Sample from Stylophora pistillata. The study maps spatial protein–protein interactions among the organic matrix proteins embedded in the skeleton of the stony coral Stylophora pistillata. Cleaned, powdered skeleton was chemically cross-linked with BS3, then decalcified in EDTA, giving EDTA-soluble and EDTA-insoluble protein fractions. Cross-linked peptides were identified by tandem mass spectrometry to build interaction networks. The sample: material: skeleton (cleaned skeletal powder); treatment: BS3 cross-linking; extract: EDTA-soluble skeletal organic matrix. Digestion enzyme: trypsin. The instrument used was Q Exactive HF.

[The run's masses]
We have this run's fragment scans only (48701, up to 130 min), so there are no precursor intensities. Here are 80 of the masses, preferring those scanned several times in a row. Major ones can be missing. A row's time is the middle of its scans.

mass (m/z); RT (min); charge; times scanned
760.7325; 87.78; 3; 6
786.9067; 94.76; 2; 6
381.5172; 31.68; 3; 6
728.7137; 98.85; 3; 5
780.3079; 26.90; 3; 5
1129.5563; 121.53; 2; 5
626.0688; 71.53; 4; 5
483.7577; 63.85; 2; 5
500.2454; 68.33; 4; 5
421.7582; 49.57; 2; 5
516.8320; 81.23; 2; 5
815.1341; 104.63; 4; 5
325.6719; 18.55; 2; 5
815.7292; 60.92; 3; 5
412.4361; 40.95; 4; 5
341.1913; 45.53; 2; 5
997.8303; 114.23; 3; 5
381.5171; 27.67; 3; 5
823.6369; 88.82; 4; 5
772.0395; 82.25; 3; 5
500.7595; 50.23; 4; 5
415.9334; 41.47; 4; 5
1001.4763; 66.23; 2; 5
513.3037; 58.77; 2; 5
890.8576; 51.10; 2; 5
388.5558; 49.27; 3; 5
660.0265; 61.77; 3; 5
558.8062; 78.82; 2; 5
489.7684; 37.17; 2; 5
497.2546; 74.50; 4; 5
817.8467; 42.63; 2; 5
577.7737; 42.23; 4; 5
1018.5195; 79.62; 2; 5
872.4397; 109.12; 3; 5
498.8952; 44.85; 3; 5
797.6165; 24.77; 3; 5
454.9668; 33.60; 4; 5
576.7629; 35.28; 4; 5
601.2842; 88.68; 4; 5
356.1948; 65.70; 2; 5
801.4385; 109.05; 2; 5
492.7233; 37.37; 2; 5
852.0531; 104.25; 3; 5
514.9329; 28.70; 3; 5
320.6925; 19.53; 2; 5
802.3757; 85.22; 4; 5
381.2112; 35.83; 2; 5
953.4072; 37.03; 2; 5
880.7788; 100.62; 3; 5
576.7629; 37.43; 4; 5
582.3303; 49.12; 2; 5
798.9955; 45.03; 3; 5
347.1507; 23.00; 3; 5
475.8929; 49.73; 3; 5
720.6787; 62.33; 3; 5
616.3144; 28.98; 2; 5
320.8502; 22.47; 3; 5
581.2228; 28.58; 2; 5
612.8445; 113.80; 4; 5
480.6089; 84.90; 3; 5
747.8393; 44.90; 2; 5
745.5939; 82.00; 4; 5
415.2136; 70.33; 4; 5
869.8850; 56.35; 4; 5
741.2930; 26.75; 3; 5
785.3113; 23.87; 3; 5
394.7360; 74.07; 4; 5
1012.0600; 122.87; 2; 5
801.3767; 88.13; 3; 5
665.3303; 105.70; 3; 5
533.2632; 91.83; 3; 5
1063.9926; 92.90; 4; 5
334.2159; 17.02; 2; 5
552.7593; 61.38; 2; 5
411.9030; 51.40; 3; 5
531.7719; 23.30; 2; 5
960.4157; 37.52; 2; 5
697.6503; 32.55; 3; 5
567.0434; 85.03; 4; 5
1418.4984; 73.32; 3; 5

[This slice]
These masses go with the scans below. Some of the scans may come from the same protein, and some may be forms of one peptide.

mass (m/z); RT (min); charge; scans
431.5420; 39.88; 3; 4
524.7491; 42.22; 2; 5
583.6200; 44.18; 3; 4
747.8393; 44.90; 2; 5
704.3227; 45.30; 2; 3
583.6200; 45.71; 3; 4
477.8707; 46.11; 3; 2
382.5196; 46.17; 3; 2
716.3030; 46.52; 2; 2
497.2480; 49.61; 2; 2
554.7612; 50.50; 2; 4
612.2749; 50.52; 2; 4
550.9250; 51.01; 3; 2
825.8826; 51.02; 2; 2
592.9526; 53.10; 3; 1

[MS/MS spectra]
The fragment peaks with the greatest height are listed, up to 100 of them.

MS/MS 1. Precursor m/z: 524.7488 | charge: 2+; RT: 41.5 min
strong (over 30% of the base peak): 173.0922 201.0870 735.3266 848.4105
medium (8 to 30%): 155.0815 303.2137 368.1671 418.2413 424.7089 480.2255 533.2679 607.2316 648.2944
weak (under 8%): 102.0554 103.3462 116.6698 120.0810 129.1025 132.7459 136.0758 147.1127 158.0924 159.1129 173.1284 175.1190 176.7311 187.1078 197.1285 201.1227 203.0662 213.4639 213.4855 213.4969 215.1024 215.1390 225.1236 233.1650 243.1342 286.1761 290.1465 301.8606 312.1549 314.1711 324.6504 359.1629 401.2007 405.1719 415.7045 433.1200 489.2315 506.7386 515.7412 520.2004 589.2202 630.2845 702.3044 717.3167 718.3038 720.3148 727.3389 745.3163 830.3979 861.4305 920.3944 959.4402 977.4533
Putative IDs:
#1 AEISDDDRK [99%]
Explained peaks: 102.06 = immonium E; 129.10 = y1-H2O; 147.11 = y1; 173.09 = a2; 173.13 = int(IS-CO); 201.09 = b2; 201.12 = int(IS); 203.07 = int(SD); 215.14 = int(EI-CO); 225.12 = int(EI-H2O); 243.13 = int(EI); 286.18 = a3; 303.21 = y2; 314.17 = b3; 324.65 = y5++; 359.16 = y6-H2O++; 368.17 = y6++; 401.20 = b4; 415.70 = y7-H2O++; 418.24 = y3; 424.71 = y7++; 433.12 = int(SDDD); 480.23 = y8-H2O++; 489.23 = y8++; 515.74 = precursor-H2O++; 533.27 = y4; 630.28 = y5-H2O; 648.29 = y5; 717.32 = y6-H2O; 718.30 = y6-NH3; 735.33 = y6; 830.40 = y7-H2O; 848.41 = y7; 959.44 = y8-H2O; 977.45 = y8

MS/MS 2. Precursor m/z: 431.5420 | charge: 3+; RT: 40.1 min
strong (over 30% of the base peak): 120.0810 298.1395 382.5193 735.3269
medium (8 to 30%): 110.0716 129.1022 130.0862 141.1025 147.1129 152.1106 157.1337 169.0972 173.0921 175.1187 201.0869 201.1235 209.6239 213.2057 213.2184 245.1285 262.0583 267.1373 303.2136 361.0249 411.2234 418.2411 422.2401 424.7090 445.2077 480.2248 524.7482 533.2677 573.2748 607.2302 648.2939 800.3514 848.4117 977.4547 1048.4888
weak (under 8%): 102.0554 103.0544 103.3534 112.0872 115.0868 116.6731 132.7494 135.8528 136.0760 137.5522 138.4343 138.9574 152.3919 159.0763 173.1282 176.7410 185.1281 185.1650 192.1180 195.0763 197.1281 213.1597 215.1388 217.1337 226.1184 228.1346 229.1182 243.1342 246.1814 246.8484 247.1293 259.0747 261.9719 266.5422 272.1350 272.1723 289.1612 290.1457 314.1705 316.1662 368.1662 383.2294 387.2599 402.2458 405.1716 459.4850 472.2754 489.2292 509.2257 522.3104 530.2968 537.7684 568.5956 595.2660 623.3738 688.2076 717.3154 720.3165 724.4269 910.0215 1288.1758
Relative to scan 1, this peptide measures about 244.12 Da heavier. Recurring here: that scan's y4, y5, y6, y6++, y7, y7++, y8 and y8++. Shifted by that mass: scan 1's b2 to 445.21 (b4 here).
Putative IDs:
#1 FPAEISDDDRK [99%]
Explained peaks: 102.06 = immonium E; 112.09 = immonium R-NH3; 120.08 = immonium F; 129.10 = y1-H2O; 130.09 = y1-NH3; 141.10 = int(PA-CO); 147.11 = y1; 152.11 = y2++; 169.10 = int(PA); 173.09 = int(AE-CO); 173.13 = int(IS-CO); 201.09 = int(AE); 201.12 = int(IS); 209.62 = y3++; 215.14 = int(EI-CO); 217.13 = a2; 243.13 = int(EI); 245.13 = b2; 267.14 = y4++; 272.14 = int(DR); 298.14 = int(PAE); 303.21 = y2; 314.17 = int(AEI); 316.17 = b3; 368.17 = y6++; 382.52 = y10+++; 411.22 = int(PAEI); 418.24 = y3; 424.71 = y7++; 445.21 = b4; 480.22 = y8-H2O++; 489.23 = y8++; 524.75 = y9++; 533.27 = y4; 573.27 = y10++; 648.29 = y5; 717.32 = y6-H2O; 735.33 = y6; 848.41 = y7; 977.45 = y8; 1048.49 = y9

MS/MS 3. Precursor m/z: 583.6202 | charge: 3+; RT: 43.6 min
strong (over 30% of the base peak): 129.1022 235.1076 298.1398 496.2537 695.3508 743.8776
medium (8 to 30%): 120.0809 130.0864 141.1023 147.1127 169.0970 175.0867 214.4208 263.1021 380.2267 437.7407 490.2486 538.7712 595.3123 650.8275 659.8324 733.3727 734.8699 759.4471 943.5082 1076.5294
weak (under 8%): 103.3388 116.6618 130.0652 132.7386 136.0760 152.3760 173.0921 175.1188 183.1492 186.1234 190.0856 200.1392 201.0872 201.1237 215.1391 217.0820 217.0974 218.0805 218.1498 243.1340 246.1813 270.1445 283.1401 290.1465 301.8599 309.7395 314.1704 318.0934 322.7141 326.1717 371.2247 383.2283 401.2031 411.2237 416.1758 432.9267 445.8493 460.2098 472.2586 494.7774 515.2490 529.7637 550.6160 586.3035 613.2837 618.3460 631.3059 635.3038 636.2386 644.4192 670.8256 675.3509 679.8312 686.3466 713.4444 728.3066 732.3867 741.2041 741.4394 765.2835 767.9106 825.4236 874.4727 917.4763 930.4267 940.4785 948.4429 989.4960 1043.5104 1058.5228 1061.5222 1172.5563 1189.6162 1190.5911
Relative to scan 2, this peptide measures about 456.23 Da heavier. Recurring here: that scan's y1. Shifted by that mass, divided by the ion's charge: that scan's y2 to 759.45 (y7 here), y2++ to 380.23 (y7++ here), y3 to 874.47 (y8 here), y3++ to 437.74 (y8++ here), y4 to 989.50 (y9 here).
Putative IDs:
#1 DFPAEISDDDRKAAAK [99%]
Explained peaks: 120.08 = immonium F; 129.10 = y1-H2O; 130.09 = y1-NH3; 141.10 = int(PA-CO); 147.11 = y1; 169.10 = int(PA); 173.09 = int(AE-CO); 200.14 = y2-H2O; 201.09 = int(AE); 201.12 = y2-NH3; 215.14 = int(EI-CO); 218.15 = y2; 235.11 = a2; 243.13 = int(EI); 263.10 = b2; 298.14 = int(PAE); 314.17 = int(AEI); 318.09 = int(SDD); 322.71 = y6++; 371.22 = y7-H2O++; 380.23 = y7++; 401.20 = int(AEIS); 411.22 = int(PAEI); 437.74 = y8++; 496.25 = y14+++; 529.76 = y10-H2O++; 538.77 = y10++; 586.30 = y11-H2O++; 595.31 = y11++; 613.28 = int(PAEISD); 644.42 = y6; 650.83 = y12-H2O++; 659.83 = y12++; 686.35 = y13-H2O++; 695.35 = y13++; 734.87 = y14-H2O++; 741.44 = y7-H2O; 743.88 = y14++; 759.45 = y7; 874.47 = y8; 989.50 = y9; 1058.52 = y10-H2O; 1076.53 = y10; 1189.62 = y11

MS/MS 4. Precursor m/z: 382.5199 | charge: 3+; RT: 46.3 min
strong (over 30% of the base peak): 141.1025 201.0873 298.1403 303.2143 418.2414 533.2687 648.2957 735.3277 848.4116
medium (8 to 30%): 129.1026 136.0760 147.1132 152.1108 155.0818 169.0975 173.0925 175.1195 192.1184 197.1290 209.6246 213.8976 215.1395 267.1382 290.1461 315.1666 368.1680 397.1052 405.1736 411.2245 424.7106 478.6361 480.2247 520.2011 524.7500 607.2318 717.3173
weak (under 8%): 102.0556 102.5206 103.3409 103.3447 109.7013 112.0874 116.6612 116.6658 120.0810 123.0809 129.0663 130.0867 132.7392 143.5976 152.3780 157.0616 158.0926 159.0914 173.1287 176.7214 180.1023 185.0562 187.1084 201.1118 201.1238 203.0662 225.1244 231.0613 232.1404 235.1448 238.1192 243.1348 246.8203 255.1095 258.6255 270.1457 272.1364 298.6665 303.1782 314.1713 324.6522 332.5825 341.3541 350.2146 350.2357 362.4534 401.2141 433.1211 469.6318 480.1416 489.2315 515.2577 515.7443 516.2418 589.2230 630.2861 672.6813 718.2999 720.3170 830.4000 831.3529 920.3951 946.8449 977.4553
Relative to scan 1, this peptide measures about 97.05 Da heavier. The peaks in common include scan 1's y5, y5++, y6, y6++, y7, y7++, y8 and y8++. Shifted by that mass: that scan's b2 to 298.14 (b3 here), b3 to 411.22 (b4 here).
Putative IDs:
#1 PAEISDDDRK [99%]
Explained peaks: 102.06 = immonium E; 112.09 = immonium R-NH3; 129.10 = y1-H2O; 130.09 = y1-NH3; 141.10 = a2; 143.60 = y2-NH3++; 147.11 = y1; 152.11 = y2++; 169.10 = b2; 173.09 = int(AE-CO); 173.13 = int(IS-CO); 185.06 = int(SD-H2O); 201.09 = int(AE); 201.11 = y3-NH3++; 201.12 = int(IS); 203.07 = int(SD); 209.62 = y3++; 215.14 = int(EI-CO); 225.12 = int(EI-H2O); 231.06 = int(DD); 243.13 = int(EI); 258.63 = y4-NH3++; 267.14 = y4++; 270.15 = a3; 272.14 = int(DR); 298.14 = b3; 303.21 = y2; 314.17 = int(AEI); 324.65 = y5++; 368.17 = y6++; 401.21 = y3-NH3; 411.22 = b4; 418.24 = y3; 424.71 = y7++; 433.12 = int(SDDD); 480.22 = y8-H2O++; 489.23 = y8++; 515.26 = y4-H2O; 515.74 = y9-H2O++; 516.24 = y4-NH3; 524.75 = y9++; 533.27 = y4; 630.29 = y5-H2O; 648.30 = y5; 717.32 = y6-H2O; 718.30 = y6-NH3; 735.33 = y6; 830.40 = y7-H2O; 848.41 = y7; 977.46 = y8

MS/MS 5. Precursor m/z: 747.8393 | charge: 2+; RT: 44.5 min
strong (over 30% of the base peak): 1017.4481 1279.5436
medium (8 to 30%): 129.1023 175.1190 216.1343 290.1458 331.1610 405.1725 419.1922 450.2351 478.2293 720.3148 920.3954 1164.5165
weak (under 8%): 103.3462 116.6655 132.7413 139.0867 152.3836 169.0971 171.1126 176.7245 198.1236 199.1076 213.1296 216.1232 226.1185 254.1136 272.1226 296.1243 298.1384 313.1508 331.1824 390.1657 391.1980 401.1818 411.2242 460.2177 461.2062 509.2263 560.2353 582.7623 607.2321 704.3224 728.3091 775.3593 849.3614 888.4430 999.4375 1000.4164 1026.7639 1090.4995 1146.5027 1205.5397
Putative IDs:
#1 SKDFPAEISDDDR [99%]
Explained peaks: 169.10 = int(PA); 175.12 = y1; 198.12 = b2-H2O; 199.11 = b2-NH3; 216.13 = b2; 290.15 = y2; 298.14 = int(PAE); 313.15 = b3-H2O; 331.16 = b3; 391.20 = int(KDF); 405.17 = y3; 411.22 = int(PAEI); 450.24 = a4; 460.22 = b4-H2O; 461.21 = b4-NH3; 478.23 = b4; 509.23 = y9++; 582.76 = y10++; 607.23 = y5; 704.32 = y12++; 720.31 = y6; 775.36 = b7; 849.36 = y7; 888.44 = b8; 920.40 = y8; 999.44 = y9-H2O; 1000.42 = y9-NH3; 1017.45 = y9; 1090.50 = b10; 1146.50 = y10-H2O; 1164.52 = y10; 1205.54 = b11; 1279.54 = y11

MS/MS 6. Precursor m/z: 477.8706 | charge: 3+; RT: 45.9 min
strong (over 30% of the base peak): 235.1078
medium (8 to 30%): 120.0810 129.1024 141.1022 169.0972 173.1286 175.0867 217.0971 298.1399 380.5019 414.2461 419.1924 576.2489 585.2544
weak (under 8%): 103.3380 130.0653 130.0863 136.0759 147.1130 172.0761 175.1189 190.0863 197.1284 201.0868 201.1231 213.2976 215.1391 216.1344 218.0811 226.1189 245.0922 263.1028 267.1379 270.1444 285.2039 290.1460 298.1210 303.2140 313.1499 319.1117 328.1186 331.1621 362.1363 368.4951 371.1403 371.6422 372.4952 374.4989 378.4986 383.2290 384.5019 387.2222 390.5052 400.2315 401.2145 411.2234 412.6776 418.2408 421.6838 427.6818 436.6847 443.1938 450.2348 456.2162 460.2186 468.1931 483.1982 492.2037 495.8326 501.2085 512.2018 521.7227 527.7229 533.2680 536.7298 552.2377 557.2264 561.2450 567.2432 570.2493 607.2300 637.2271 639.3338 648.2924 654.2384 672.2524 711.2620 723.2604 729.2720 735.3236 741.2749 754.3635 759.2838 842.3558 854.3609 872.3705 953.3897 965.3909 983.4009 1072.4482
Relative to scan 2, this peptide measures about 138.99 Da heavier. Shared peaks include scan 2's y1, y2, y3, y4 and y4++.
Putative IDs:
#1 DFPAEISDDDRK with an aluminium ion in place of three protons (+23.958 Da); the site is not settled [90%]
Explained peaks: 120.08 = immonium F; 129.10 = y1-H2O; 130.09 = y1-NH3; 141.10 = int(PA-CO); 147.11 = y1; 169.10 = int(PA); 173.13 = int(IS-CO); 201.09 = int(AE); 201.12 = int(IS); 235.11 = a2; 245.09 = b2-H2O; 263.10 = b2; 267.14 = y4++; 285.20 = y2-H2O; 298.14 = int(PAE); 303.21 = y2; 328.12 = y5-NH3++; 371.14 = y6-H2O++; 390.51 = y10+++; 400.23 = y3-H2O; 401.21 = y3-NH3; 411.22 = int(PAEI); 418.24 = y3; 427.68 = y7-H2O++; 436.68 = y7++; 492.20 = y8-H2O++; 501.21 = y8++; 527.72 = y9-H2O++; 533.27 = y4; 536.73 = y9++; 576.25 = y10-H2O++; 585.25 = y10++; 654.24 = y5-H2O; 672.25 = y5; 741.27 = y6-H2O; 759.28 = y6; 854.36 = y7-H2O; 872.37 = y7; 983.40 = y8-H2O; 1072.45 = y9

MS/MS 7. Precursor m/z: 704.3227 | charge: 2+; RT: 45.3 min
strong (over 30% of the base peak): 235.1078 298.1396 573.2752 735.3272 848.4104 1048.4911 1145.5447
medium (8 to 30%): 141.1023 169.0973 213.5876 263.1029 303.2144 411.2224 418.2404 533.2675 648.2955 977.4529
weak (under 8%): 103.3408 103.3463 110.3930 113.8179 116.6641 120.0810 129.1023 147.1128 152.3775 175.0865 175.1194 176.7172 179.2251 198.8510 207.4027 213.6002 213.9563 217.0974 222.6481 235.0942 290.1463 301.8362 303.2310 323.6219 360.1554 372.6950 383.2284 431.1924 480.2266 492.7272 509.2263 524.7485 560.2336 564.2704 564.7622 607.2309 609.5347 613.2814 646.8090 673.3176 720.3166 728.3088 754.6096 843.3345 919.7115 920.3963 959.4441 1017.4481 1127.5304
Against scan 6, this peptide measures about 23.96 Da lighter. The peaks in common include that scan's b2, y1, y2, y3 and y4. Shifted by that mass, divided by the ion's charge: scan 6's y5 to 648.30, y6 to 735.33, y7 to 848.41, y9 to 1048.49, y9++ to 524.75.
Putative IDs:
#1 DFPAEISDDDRK [99%]
Explained peaks: 120.08 = immonium F; 129.10 = y1-H2O; 141.10 = int(PA-CO); 147.11 = y1; 169.10 = int(PA); 235.11 = a2; 263.10 = b2; 298.14 = int(PAE); 303.21 = y2; 360.16 = b3; 411.22 = int(PAEI); 418.24 = y3; 431.19 = b4; 480.23 = y8-H2O++; 524.75 = y9++; 533.27 = y4; 560.23 = b5; 564.27 = y10-H2O++; 564.76 = y10-NH3++; 573.28 = y10++; 613.28 = int(PAEISD); 646.81 = y11++; 648.30 = y5; 673.32 = b6; 735.33 = y6; 848.41 = y7; 959.44 = y8-H2O; 977.45 = y8; 1048.49 = y9; 1127.53 = y10-H2O; 1145.54 = y10

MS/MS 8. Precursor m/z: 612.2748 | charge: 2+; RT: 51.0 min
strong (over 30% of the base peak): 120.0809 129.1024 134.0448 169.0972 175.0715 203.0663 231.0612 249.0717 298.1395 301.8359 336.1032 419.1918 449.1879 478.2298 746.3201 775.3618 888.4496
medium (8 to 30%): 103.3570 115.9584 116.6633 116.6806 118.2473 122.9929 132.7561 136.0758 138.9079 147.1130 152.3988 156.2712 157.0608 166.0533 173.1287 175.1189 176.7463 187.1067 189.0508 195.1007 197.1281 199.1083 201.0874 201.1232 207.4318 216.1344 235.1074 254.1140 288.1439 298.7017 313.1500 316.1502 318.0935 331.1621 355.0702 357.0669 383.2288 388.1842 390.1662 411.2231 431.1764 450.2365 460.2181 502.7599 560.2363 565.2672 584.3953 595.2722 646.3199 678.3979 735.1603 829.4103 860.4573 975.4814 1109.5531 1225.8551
Relative to scan 5, the neutral mass is about 271.13 Da lighter. Shared peaks include that scan's b2, b3, b4, b7 and b8. Shifted by that mass: that scan's y3 to 134.04 (y1 here), y5 to 336.10 (y3 here), y6 to 449.19 (y4 here), y9 to 746.32 (y7 here).
Putative IDs:
#1 SKDFPAEISDD [99%]
Explained peaks: 120.08 = immonium F; 134.04 = y1; 169.10 = int(PA); 173.13 = int(IS-CO); 175.07 = int(SD-CO); 199.11 = b2-NH3; 201.09 = int(AE); 201.12 = int(IS); 203.07 = int(SD); 216.13 = b2; 231.06 = y2-H2O; 249.07 = y2; 288.14 = b5++; 298.14 = int(PAE); 313.15 = b3-H2O; 316.15 = int(ISD); 318.09 = y3-H2O; 331.16 = b3; 336.10 = y3; 388.18 = b7++; 411.22 = int(PAEI); 431.18 = y4-H2O; 449.19 = y4; 450.24 = a4; 460.22 = b4-H2O; 478.23 = b4; 646.32 = b6; 746.32 = y7; 775.36 = b7; 860.46 = a8; 888.45 = b8; 975.48 = b9

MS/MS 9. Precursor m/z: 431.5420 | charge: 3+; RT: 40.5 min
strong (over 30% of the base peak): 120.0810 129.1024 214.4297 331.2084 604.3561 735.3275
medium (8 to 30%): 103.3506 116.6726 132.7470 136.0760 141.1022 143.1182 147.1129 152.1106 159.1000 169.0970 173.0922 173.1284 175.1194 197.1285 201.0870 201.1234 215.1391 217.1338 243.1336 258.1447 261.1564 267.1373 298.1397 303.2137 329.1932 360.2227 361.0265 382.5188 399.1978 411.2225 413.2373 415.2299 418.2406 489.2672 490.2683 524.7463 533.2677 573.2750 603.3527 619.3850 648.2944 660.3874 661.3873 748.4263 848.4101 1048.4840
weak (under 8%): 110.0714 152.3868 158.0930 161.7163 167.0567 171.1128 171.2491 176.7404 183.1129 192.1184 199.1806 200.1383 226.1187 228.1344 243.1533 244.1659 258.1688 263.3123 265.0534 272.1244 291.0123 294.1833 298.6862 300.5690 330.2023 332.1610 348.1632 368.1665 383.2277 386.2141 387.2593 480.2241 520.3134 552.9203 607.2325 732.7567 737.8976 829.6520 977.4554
The same precursor as scan 2 and at about the same time. The peaks in common include scan 2's y6, y6++, y7, y8, y9, y9++, y10++ and y10+++.
Putative IDs:
#1 FPAEISDDDRK [99%]
Explained peaks: 120.08 = immonium F; 129.10 = y1-H2O; 147.11 = y1; 152.11 = y2++; 217.13 = a2; 267.14 = y4++; 298.14 = int(PAE); 303.21 = y2; 368.17 = y6++; 382.52 = y10+++; 411.22 = int(PAEI); 418.24 = y3; 480.22 = y8-H2O++; 524.75 = y9++; 533.27 = y4; 573.28 = y10++; 648.29 = y5; 735.33 = y6; 848.41 = y7; 977.46 = y8; 1048.48 = y9

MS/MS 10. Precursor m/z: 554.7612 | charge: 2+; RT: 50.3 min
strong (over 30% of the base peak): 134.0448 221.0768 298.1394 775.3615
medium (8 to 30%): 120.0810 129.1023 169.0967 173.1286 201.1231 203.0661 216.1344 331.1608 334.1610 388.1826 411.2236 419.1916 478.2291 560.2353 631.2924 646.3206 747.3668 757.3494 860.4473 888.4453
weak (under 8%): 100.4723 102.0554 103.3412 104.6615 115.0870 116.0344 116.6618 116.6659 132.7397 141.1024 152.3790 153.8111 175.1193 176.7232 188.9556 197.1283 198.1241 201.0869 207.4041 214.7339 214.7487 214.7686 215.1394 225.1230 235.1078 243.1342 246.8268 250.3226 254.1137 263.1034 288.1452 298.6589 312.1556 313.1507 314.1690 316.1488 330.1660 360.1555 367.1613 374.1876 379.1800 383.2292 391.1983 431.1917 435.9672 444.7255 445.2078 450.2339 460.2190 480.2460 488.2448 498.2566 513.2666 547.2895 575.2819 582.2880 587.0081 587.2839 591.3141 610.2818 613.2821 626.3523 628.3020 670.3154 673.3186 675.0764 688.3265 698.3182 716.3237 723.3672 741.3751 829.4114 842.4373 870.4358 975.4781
Relative to scan 8, the neutral mass is about 115.03 Da lighter. The peaks in common include scan 8's b4, b5++, b6, b7, b7++, b8, b9 and y1. Shifted by that mass: that scan's y3 to 221.08 (y2 here), y4 to 334.16 (y3 here), y7 to 631.29 (y6 here).
Putative IDs:
#1 SKDFPAEISD [99%]
Explained peaks: 102.06 = immonium E; 116.03 = y1-H2O; 120.08 = immonium F; 134.04 = y1; 141.10 = int(PA-CO); 169.10 = int(PA); 173.13 = int(IS-CO); 198.12 = b2-H2O; 201.09 = int(AE); 201.12 = int(IS); 203.07 = y2-H2O; 215.14 = int(EI-CO); 216.13 = b2; 221.08 = y2; 225.12 = int(EI-H2O); 235.11 = int(DF-CO); 243.13 = int(EI); 263.10 = int(DF); 288.15 = b5++; 298.14 = int(PAE); 312.16 = int(EIS-H2O); 313.15 = b3-H2O; 314.17 = int(AEI); 316.15 = y3-H2O; 330.17 = int(EIS); 331.16 = b3; 334.16 = y3; 360.16 = int(DFP); 379.18 = b7-H2O++; 388.18 = b7++; 391.20 = int(KDF); 411.22 = int(PAEI); 431.19 = int(DFPA); 444.73 = b8++; 445.21 = int(FPAE); 450.23 = a4; 460.22 = b4-H2O; 478.23 = b4; 488.24 = b9++; 498.26 = int(PAEIS); 547.29 = a5; 575.28 = b5; 613.28 = y6-H2O; 631.29 = y6; 646.32 = b6; 747.37 = a7; 757.35 = b7-H2O; 775.36 = b7; 860.45 = a8; 870.44 = b8-H2O; 888.45 = b8; 975.48 = b9

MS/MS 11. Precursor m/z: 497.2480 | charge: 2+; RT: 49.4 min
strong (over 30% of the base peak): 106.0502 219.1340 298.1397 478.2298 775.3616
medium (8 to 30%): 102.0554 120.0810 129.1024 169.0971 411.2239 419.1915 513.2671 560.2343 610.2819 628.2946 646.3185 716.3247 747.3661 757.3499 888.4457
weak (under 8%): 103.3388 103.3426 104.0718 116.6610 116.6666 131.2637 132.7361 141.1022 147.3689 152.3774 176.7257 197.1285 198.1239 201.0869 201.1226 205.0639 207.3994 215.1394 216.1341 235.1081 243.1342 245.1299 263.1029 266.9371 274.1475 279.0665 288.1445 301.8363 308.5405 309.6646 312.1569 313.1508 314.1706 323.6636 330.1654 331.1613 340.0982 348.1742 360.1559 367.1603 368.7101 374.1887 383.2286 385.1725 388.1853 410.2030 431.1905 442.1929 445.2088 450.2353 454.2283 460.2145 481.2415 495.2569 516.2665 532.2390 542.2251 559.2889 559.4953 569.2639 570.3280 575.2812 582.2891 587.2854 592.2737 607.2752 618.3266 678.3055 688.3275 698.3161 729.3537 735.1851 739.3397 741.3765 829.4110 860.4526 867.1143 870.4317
Against scan 10, this peptide measures about 115.03 Da lighter. Shared peaks include scan 10's b3, b4, b5, b5++, b6, b7, b7++ and b8. Shifted by that mass: scan 10's y2 to 106.05 (y1 here), y3 to 219.13 (y2 here), y6 to 516.27 (y5 here).
Putative IDs:
#1 SKDFPAEIS [99%]
Explained peaks: 102.06 = immonium E; 106.05 = y1; 120.08 = immonium F; 141.10 = int(PA-CO); 169.10 = int(PA); 198.12 = b2-H2O; 201.09 = int(AE); 201.12 = y2-H2O; 215.14 = int(EI-CO); 216.13 = b2; 219.13 = y2; 235.11 = int(DF-CO); 243.13 = int(EI); 245.13 = int(FP); 263.10 = int(DF); 288.14 = b5++; 298.14 = int(PAE); 313.15 = b3-H2O; 314.17 = int(AEI); 323.66 = b6++; 330.17 = y3-H2O; 331.16 = b3; 348.17 = y3; 360.16 = int(DFP); 388.19 = b7++; 411.22 = int(PAEI); 431.19 = int(DFPA); 445.21 = int(FPAE); 450.24 = a4; 460.21 = b4-H2O; 478.23 = b4; 516.27 = y5; 575.28 = b5; 618.33 = a6; 646.32 = b6; 747.37 = a7; 757.35 = b7-H2O; 775.36 = b7; 860.45 = a8; 870.43 = b8-H2O; 888.45 = b8

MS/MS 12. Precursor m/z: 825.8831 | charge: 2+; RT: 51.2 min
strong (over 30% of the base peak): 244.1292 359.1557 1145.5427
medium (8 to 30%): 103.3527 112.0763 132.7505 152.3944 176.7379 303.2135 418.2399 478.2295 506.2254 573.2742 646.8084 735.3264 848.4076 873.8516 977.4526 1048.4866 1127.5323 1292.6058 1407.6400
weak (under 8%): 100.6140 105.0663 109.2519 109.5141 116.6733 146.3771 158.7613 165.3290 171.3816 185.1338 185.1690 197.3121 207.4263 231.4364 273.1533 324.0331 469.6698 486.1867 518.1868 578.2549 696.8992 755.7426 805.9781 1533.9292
Relative to scan 7, the neutral mass is about 243.12 Da heavier. Recurring here: that scan's y3, y6, y7, y8, y9, y10, y10++ and y11++. Shifted by that mass: scan 7's b2 to 506.23 (b4 here).
Putative IDs:
#1 SK(fo)DFPAEISDDDRK [60%]
#2 (fo)-SKDFPAEISDDDRK [25%]
#3 S(fo)KDFPAEISDDDRK [5%]
Explained peaks, taking the likeliest candidate: 244.13 = b2; 303.21 = y2; 359.16 = b3; 418.24 = y3; 478.23 = a4; 506.23 = b4; 573.27 = y10++; 646.81 = y11++; 735.33 = y6; 848.41 = y7; 977.45 = y8; 1048.49 = y9; 1127.53 = y10-H2O; 1145.54 = y10; 1292.61 = y11; 1407.64 = y12

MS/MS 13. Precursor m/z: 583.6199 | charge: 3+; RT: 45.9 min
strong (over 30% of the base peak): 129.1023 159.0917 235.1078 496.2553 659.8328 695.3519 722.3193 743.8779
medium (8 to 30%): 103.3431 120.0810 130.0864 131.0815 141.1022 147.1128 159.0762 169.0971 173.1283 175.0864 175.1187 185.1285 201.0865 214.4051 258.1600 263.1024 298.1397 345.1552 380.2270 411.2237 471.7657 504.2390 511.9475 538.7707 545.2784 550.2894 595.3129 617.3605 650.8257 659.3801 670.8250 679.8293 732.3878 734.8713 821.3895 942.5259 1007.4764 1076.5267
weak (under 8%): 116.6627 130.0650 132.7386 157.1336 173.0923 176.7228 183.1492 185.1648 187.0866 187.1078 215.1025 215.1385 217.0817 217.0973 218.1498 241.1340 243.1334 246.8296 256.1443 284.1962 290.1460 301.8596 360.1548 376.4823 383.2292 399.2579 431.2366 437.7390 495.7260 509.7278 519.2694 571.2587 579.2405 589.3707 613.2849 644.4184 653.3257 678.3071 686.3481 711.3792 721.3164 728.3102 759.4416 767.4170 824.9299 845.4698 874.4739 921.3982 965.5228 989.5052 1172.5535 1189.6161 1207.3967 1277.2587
Same precursor as scan 3, but 2 min later. The peaks in common include that scan's y10, y10++, y11, y11++, y12++, y13++, y14++ and y14+++.
Putative IDs:
#1 DFPAEISDDDRKAAAK [99%]
Explained peaks: 120.08 = immonium F; 129.10 = y1-H2O; 130.09 = y1-NH3; 141.10 = int(PA-CO); 147.11 = y1; 169.10 = int(PA); 173.09 = int(AE-CO); 201.09 = int(AE); 215.14 = int(EI-CO); 218.15 = y2; 235.11 = a2; 243.13 = int(EI); 263.10 = b2; 298.14 = int(PAE); 360.15 = b3; 380.23 = y7++; 411.22 = int(PAEI); 437.74 = y8++; 496.26 = y14+++; 538.77 = y10++; 545.28 = y15+++; 595.31 = y11++; 613.28 = int(PAEISD); 644.42 = y6; 650.83 = y12-H2O++; 659.83 = y12++; 686.35 = y13-H2O++; 695.35 = y13++; 722.32 = b13-NH3++; 734.87 = y14-H2O++; 743.88 = y14++; 759.44 = y7; 874.47 = y8; 989.51 = y9; 1076.53 = y10; 1189.62 = y11

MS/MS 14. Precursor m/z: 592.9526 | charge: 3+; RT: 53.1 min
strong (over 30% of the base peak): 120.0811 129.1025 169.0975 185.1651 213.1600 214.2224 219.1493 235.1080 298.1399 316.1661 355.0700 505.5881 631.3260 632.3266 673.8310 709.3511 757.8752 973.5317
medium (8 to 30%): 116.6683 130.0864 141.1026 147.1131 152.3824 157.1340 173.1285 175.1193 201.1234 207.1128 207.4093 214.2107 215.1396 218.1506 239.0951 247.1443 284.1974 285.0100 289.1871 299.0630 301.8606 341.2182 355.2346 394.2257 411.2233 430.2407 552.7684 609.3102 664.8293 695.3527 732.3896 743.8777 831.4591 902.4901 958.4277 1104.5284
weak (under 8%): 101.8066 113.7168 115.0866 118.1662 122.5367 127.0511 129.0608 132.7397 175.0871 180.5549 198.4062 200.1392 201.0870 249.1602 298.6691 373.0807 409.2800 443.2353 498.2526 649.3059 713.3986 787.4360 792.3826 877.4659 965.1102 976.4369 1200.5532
Against scan 3, the neutral mass is about 28.00 Da heavier. Recurring here: that scan's y1 and y2. Shifted by that mass, divided by the ion's charge: that scan's y7 to 787.44, y7++ to 394.23, y10 to 1104.53, y10++ to 552.77, y11++ to 609.31.
Putative IDs:
#1 DFPAEISDDDRK(fo)AAAK [85%]
Explained peaks: 120.08 = immonium F; 129.10 = y1-H2O; 130.09 = y1-NH3; 147.11 = y1; 200.14 = y2-H2O; 201.12 = y2-NH3; 218.15 = y2; 235.11 = a2; 289.19 = y3; 298.14 = int(PAE); 316.17 = int(FPA); 394.23 = y7++; 411.22 = int(PAEI); 498.25 = int(PAEIS); 505.59 = y14+++; 552.77 = y10++; 609.31 = y11++; 664.83 = y12-H2O++; 673.83 = y12++; 709.35 = y13++; 757.88 = y14++; 787.44 = y7; 1104.53 = y10

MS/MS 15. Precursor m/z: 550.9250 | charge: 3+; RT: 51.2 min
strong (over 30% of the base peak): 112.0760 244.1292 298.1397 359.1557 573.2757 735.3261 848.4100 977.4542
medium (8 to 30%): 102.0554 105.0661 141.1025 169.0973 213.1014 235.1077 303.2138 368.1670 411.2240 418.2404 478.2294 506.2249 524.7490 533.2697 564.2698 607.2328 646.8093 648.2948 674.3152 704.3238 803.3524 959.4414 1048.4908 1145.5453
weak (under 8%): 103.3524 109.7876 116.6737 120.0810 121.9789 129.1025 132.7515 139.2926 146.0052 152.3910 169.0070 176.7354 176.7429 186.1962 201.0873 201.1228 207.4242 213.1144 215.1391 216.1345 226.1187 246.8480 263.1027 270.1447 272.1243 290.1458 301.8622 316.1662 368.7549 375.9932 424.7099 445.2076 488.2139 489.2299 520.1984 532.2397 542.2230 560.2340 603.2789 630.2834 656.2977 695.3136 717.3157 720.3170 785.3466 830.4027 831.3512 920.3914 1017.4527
Against scan 7, the neutral mass is about 243.12 Da heavier. Shared peaks include scan 7's y6, y7, y8, y9, y9++, y10, y10++ and y11++. Shifted by that mass: that scan's b2 to 506.22 (b4 here), b3 to 603.28 (b5 here), b4 to 674.32 (b6 here), b5 to 803.35 (b7 here).
Putative IDs:
#1 (fo)-SKDFPAEISDDDRK [85%]
Explained peaks: 102.06 = immonium E; 120.08 = immonium F; 129.10 = y1-H2O; 141.10 = int(PA-CO); 169.10 = int(PA); 201.09 = int(AE); 201.12 = int(IS); 216.13 = a2; 226.12 = b2-H2O; 235.11 = int(DF-CO); 244.13 = b2; 263.10 = int(DF); 298.14 = int(PAE); 303.21 = y2; 316.17 = int(FPA); 359.16 = b3; 368.17 = y6++; 411.22 = int(PAEI); 418.24 = y3; 424.71 = y7++; 445.21 = int(FPAE); 478.23 = a4; 488.21 = b4-H2O; 489.23 = y8++; 506.22 = b4; 524.75 = y9++; 533.27 = y4; 564.27 = y10-H2O++; 573.28 = y10++; 603.28 = b5; 630.28 = y5-H2O; 646.81 = y11++; 648.29 = y5; 656.30 = b6-H2O; 674.32 = b6; 695.31 = y12-H2O++; 704.32 = y12++; 717.32 = y6-H2O; 735.33 = y6; 785.35 = b7-H2O; 803.35 = b7; 830.40 = y7-H2O; 848.41 = y7; 959.44 = y8-H2O; 977.45 = y8; 1048.49 = y9; 1145.55 = y10

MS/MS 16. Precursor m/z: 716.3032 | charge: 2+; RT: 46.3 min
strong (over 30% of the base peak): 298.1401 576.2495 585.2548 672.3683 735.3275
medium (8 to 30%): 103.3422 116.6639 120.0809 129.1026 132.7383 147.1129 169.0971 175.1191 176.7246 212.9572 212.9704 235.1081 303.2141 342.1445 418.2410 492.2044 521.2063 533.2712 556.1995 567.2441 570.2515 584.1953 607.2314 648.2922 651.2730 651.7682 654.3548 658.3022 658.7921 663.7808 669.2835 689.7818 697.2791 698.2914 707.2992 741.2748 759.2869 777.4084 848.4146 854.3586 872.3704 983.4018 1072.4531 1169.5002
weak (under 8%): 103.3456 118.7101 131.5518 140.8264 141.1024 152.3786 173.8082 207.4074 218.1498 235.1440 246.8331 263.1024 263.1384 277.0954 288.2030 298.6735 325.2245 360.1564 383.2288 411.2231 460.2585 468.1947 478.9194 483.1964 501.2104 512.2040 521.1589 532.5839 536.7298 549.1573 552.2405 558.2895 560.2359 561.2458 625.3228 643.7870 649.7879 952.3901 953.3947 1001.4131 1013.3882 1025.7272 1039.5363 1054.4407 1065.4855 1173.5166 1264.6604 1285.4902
The same neutral mass as scan 6, at another charge and at about the same time. A modification may sit on another residue here, which would move the fragments between the two sites. Shared peaks include scan 6's y1, y2, y3, y4, y8++, y9, y9++ and y10++.
Putative IDs:
#1 DFPAEISDDDRK, carrying an aluminium ion in place of three protons (+23.958 Da) at an undetermined site [90%]
Explained peaks: 120.08 = immonium F; 129.10 = y1-H2O; 141.10 = int(PA-CO); 147.11 = y1; 169.10 = int(PA); 235.11 = a2; 263.10 = b2; 303.21 = y2; 342.14 = b3-H2O; 360.16 = b3; 418.24 = y3; 492.20 = y8-H2O++; 501.21 = y8++; 533.27 = y4; 536.73 = y9++; 556.20 = a5; 576.25 = y10-H2O++; 584.20 = b5; 585.25 = y10++; 648.29 = y5; 649.79 = y11-H2O++; 658.79 = y11++; 669.28 = a6; 697.28 = b6; 707.30 = precursor-H2O++; 735.33 = y6; 848.41 = y7; 983.40 = y8-H2O; 1001.41 = y8; 1054.44 = y9-H2O; 1072.45 = y9; 1169.50 = y10; 1285.49 = b11

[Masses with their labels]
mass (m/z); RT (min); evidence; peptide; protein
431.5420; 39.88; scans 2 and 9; FPAEISDDDRK; Uncharacterized protein (A0A2B4SQ90)
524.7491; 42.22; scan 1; AEISDDDRK; Uncharacterized protein (A0A2B4SQ90)
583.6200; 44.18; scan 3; DFPAEISDDDRKAAAK; Uncharacterized protein (A0A2B4SQ90)
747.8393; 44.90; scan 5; SKDFPAEISDDDR; Uncharacterized protein (A0A2B4SQ90)
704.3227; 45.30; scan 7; DFPAEISDDDRK; Uncharacterized protein (A0A2B4SQ90)
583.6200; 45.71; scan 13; DFPAEISDDDRKAAAK; Uncharacterized protein (A0A2B4SQ90)
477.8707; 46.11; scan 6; DFPAEISDDDRK with an aluminium ion in place of three protons (+23.958 Da); the site is not settled; Uncharacterized protein (A0A2B4SQ90)
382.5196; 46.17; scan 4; PAEISDDDRK; Uncharacterized protein (A0A2B4SQ90)
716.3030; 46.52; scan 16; DFPAEISDDDRK plus an aluminium ion in place of three protons (+23.958 Da), site not determined; Uncharacterized protein (A0A2B4SQ90)
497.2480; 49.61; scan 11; SKDFPAEIS; Uncharacterized protein (A0A2B4SQ90)
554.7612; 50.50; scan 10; SKDFPAEISD; Uncharacterized protein (A0A2B4SQ90)
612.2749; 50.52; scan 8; SKDFPAEISDD; Uncharacterized protein (A0A2B4SQ90)
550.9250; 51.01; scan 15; (fo)-SKDFPAEISDDDRK; Uncharacterized protein (A0A2B4SQ90)
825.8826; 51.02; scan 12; SK(fo)DFPAEISDDDRK (site uncertain); Uncharacterized protein (A0A2B4SQ90)
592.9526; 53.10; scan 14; DFPAEISDDDRK(fo)AAAK; Uncharacterized protein (A0A2B4SQ90)

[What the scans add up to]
- Scans 1, 2, 3, 4, 5, 6, 7, 8, 9, 10, 11, 12, 13, 14, 15 and 16: 10 peptides of Uncharacterized protein (AWC38_SpisGene4534, A0A2B4SQ90). These scans cover residues 226-243 of its 363 residues.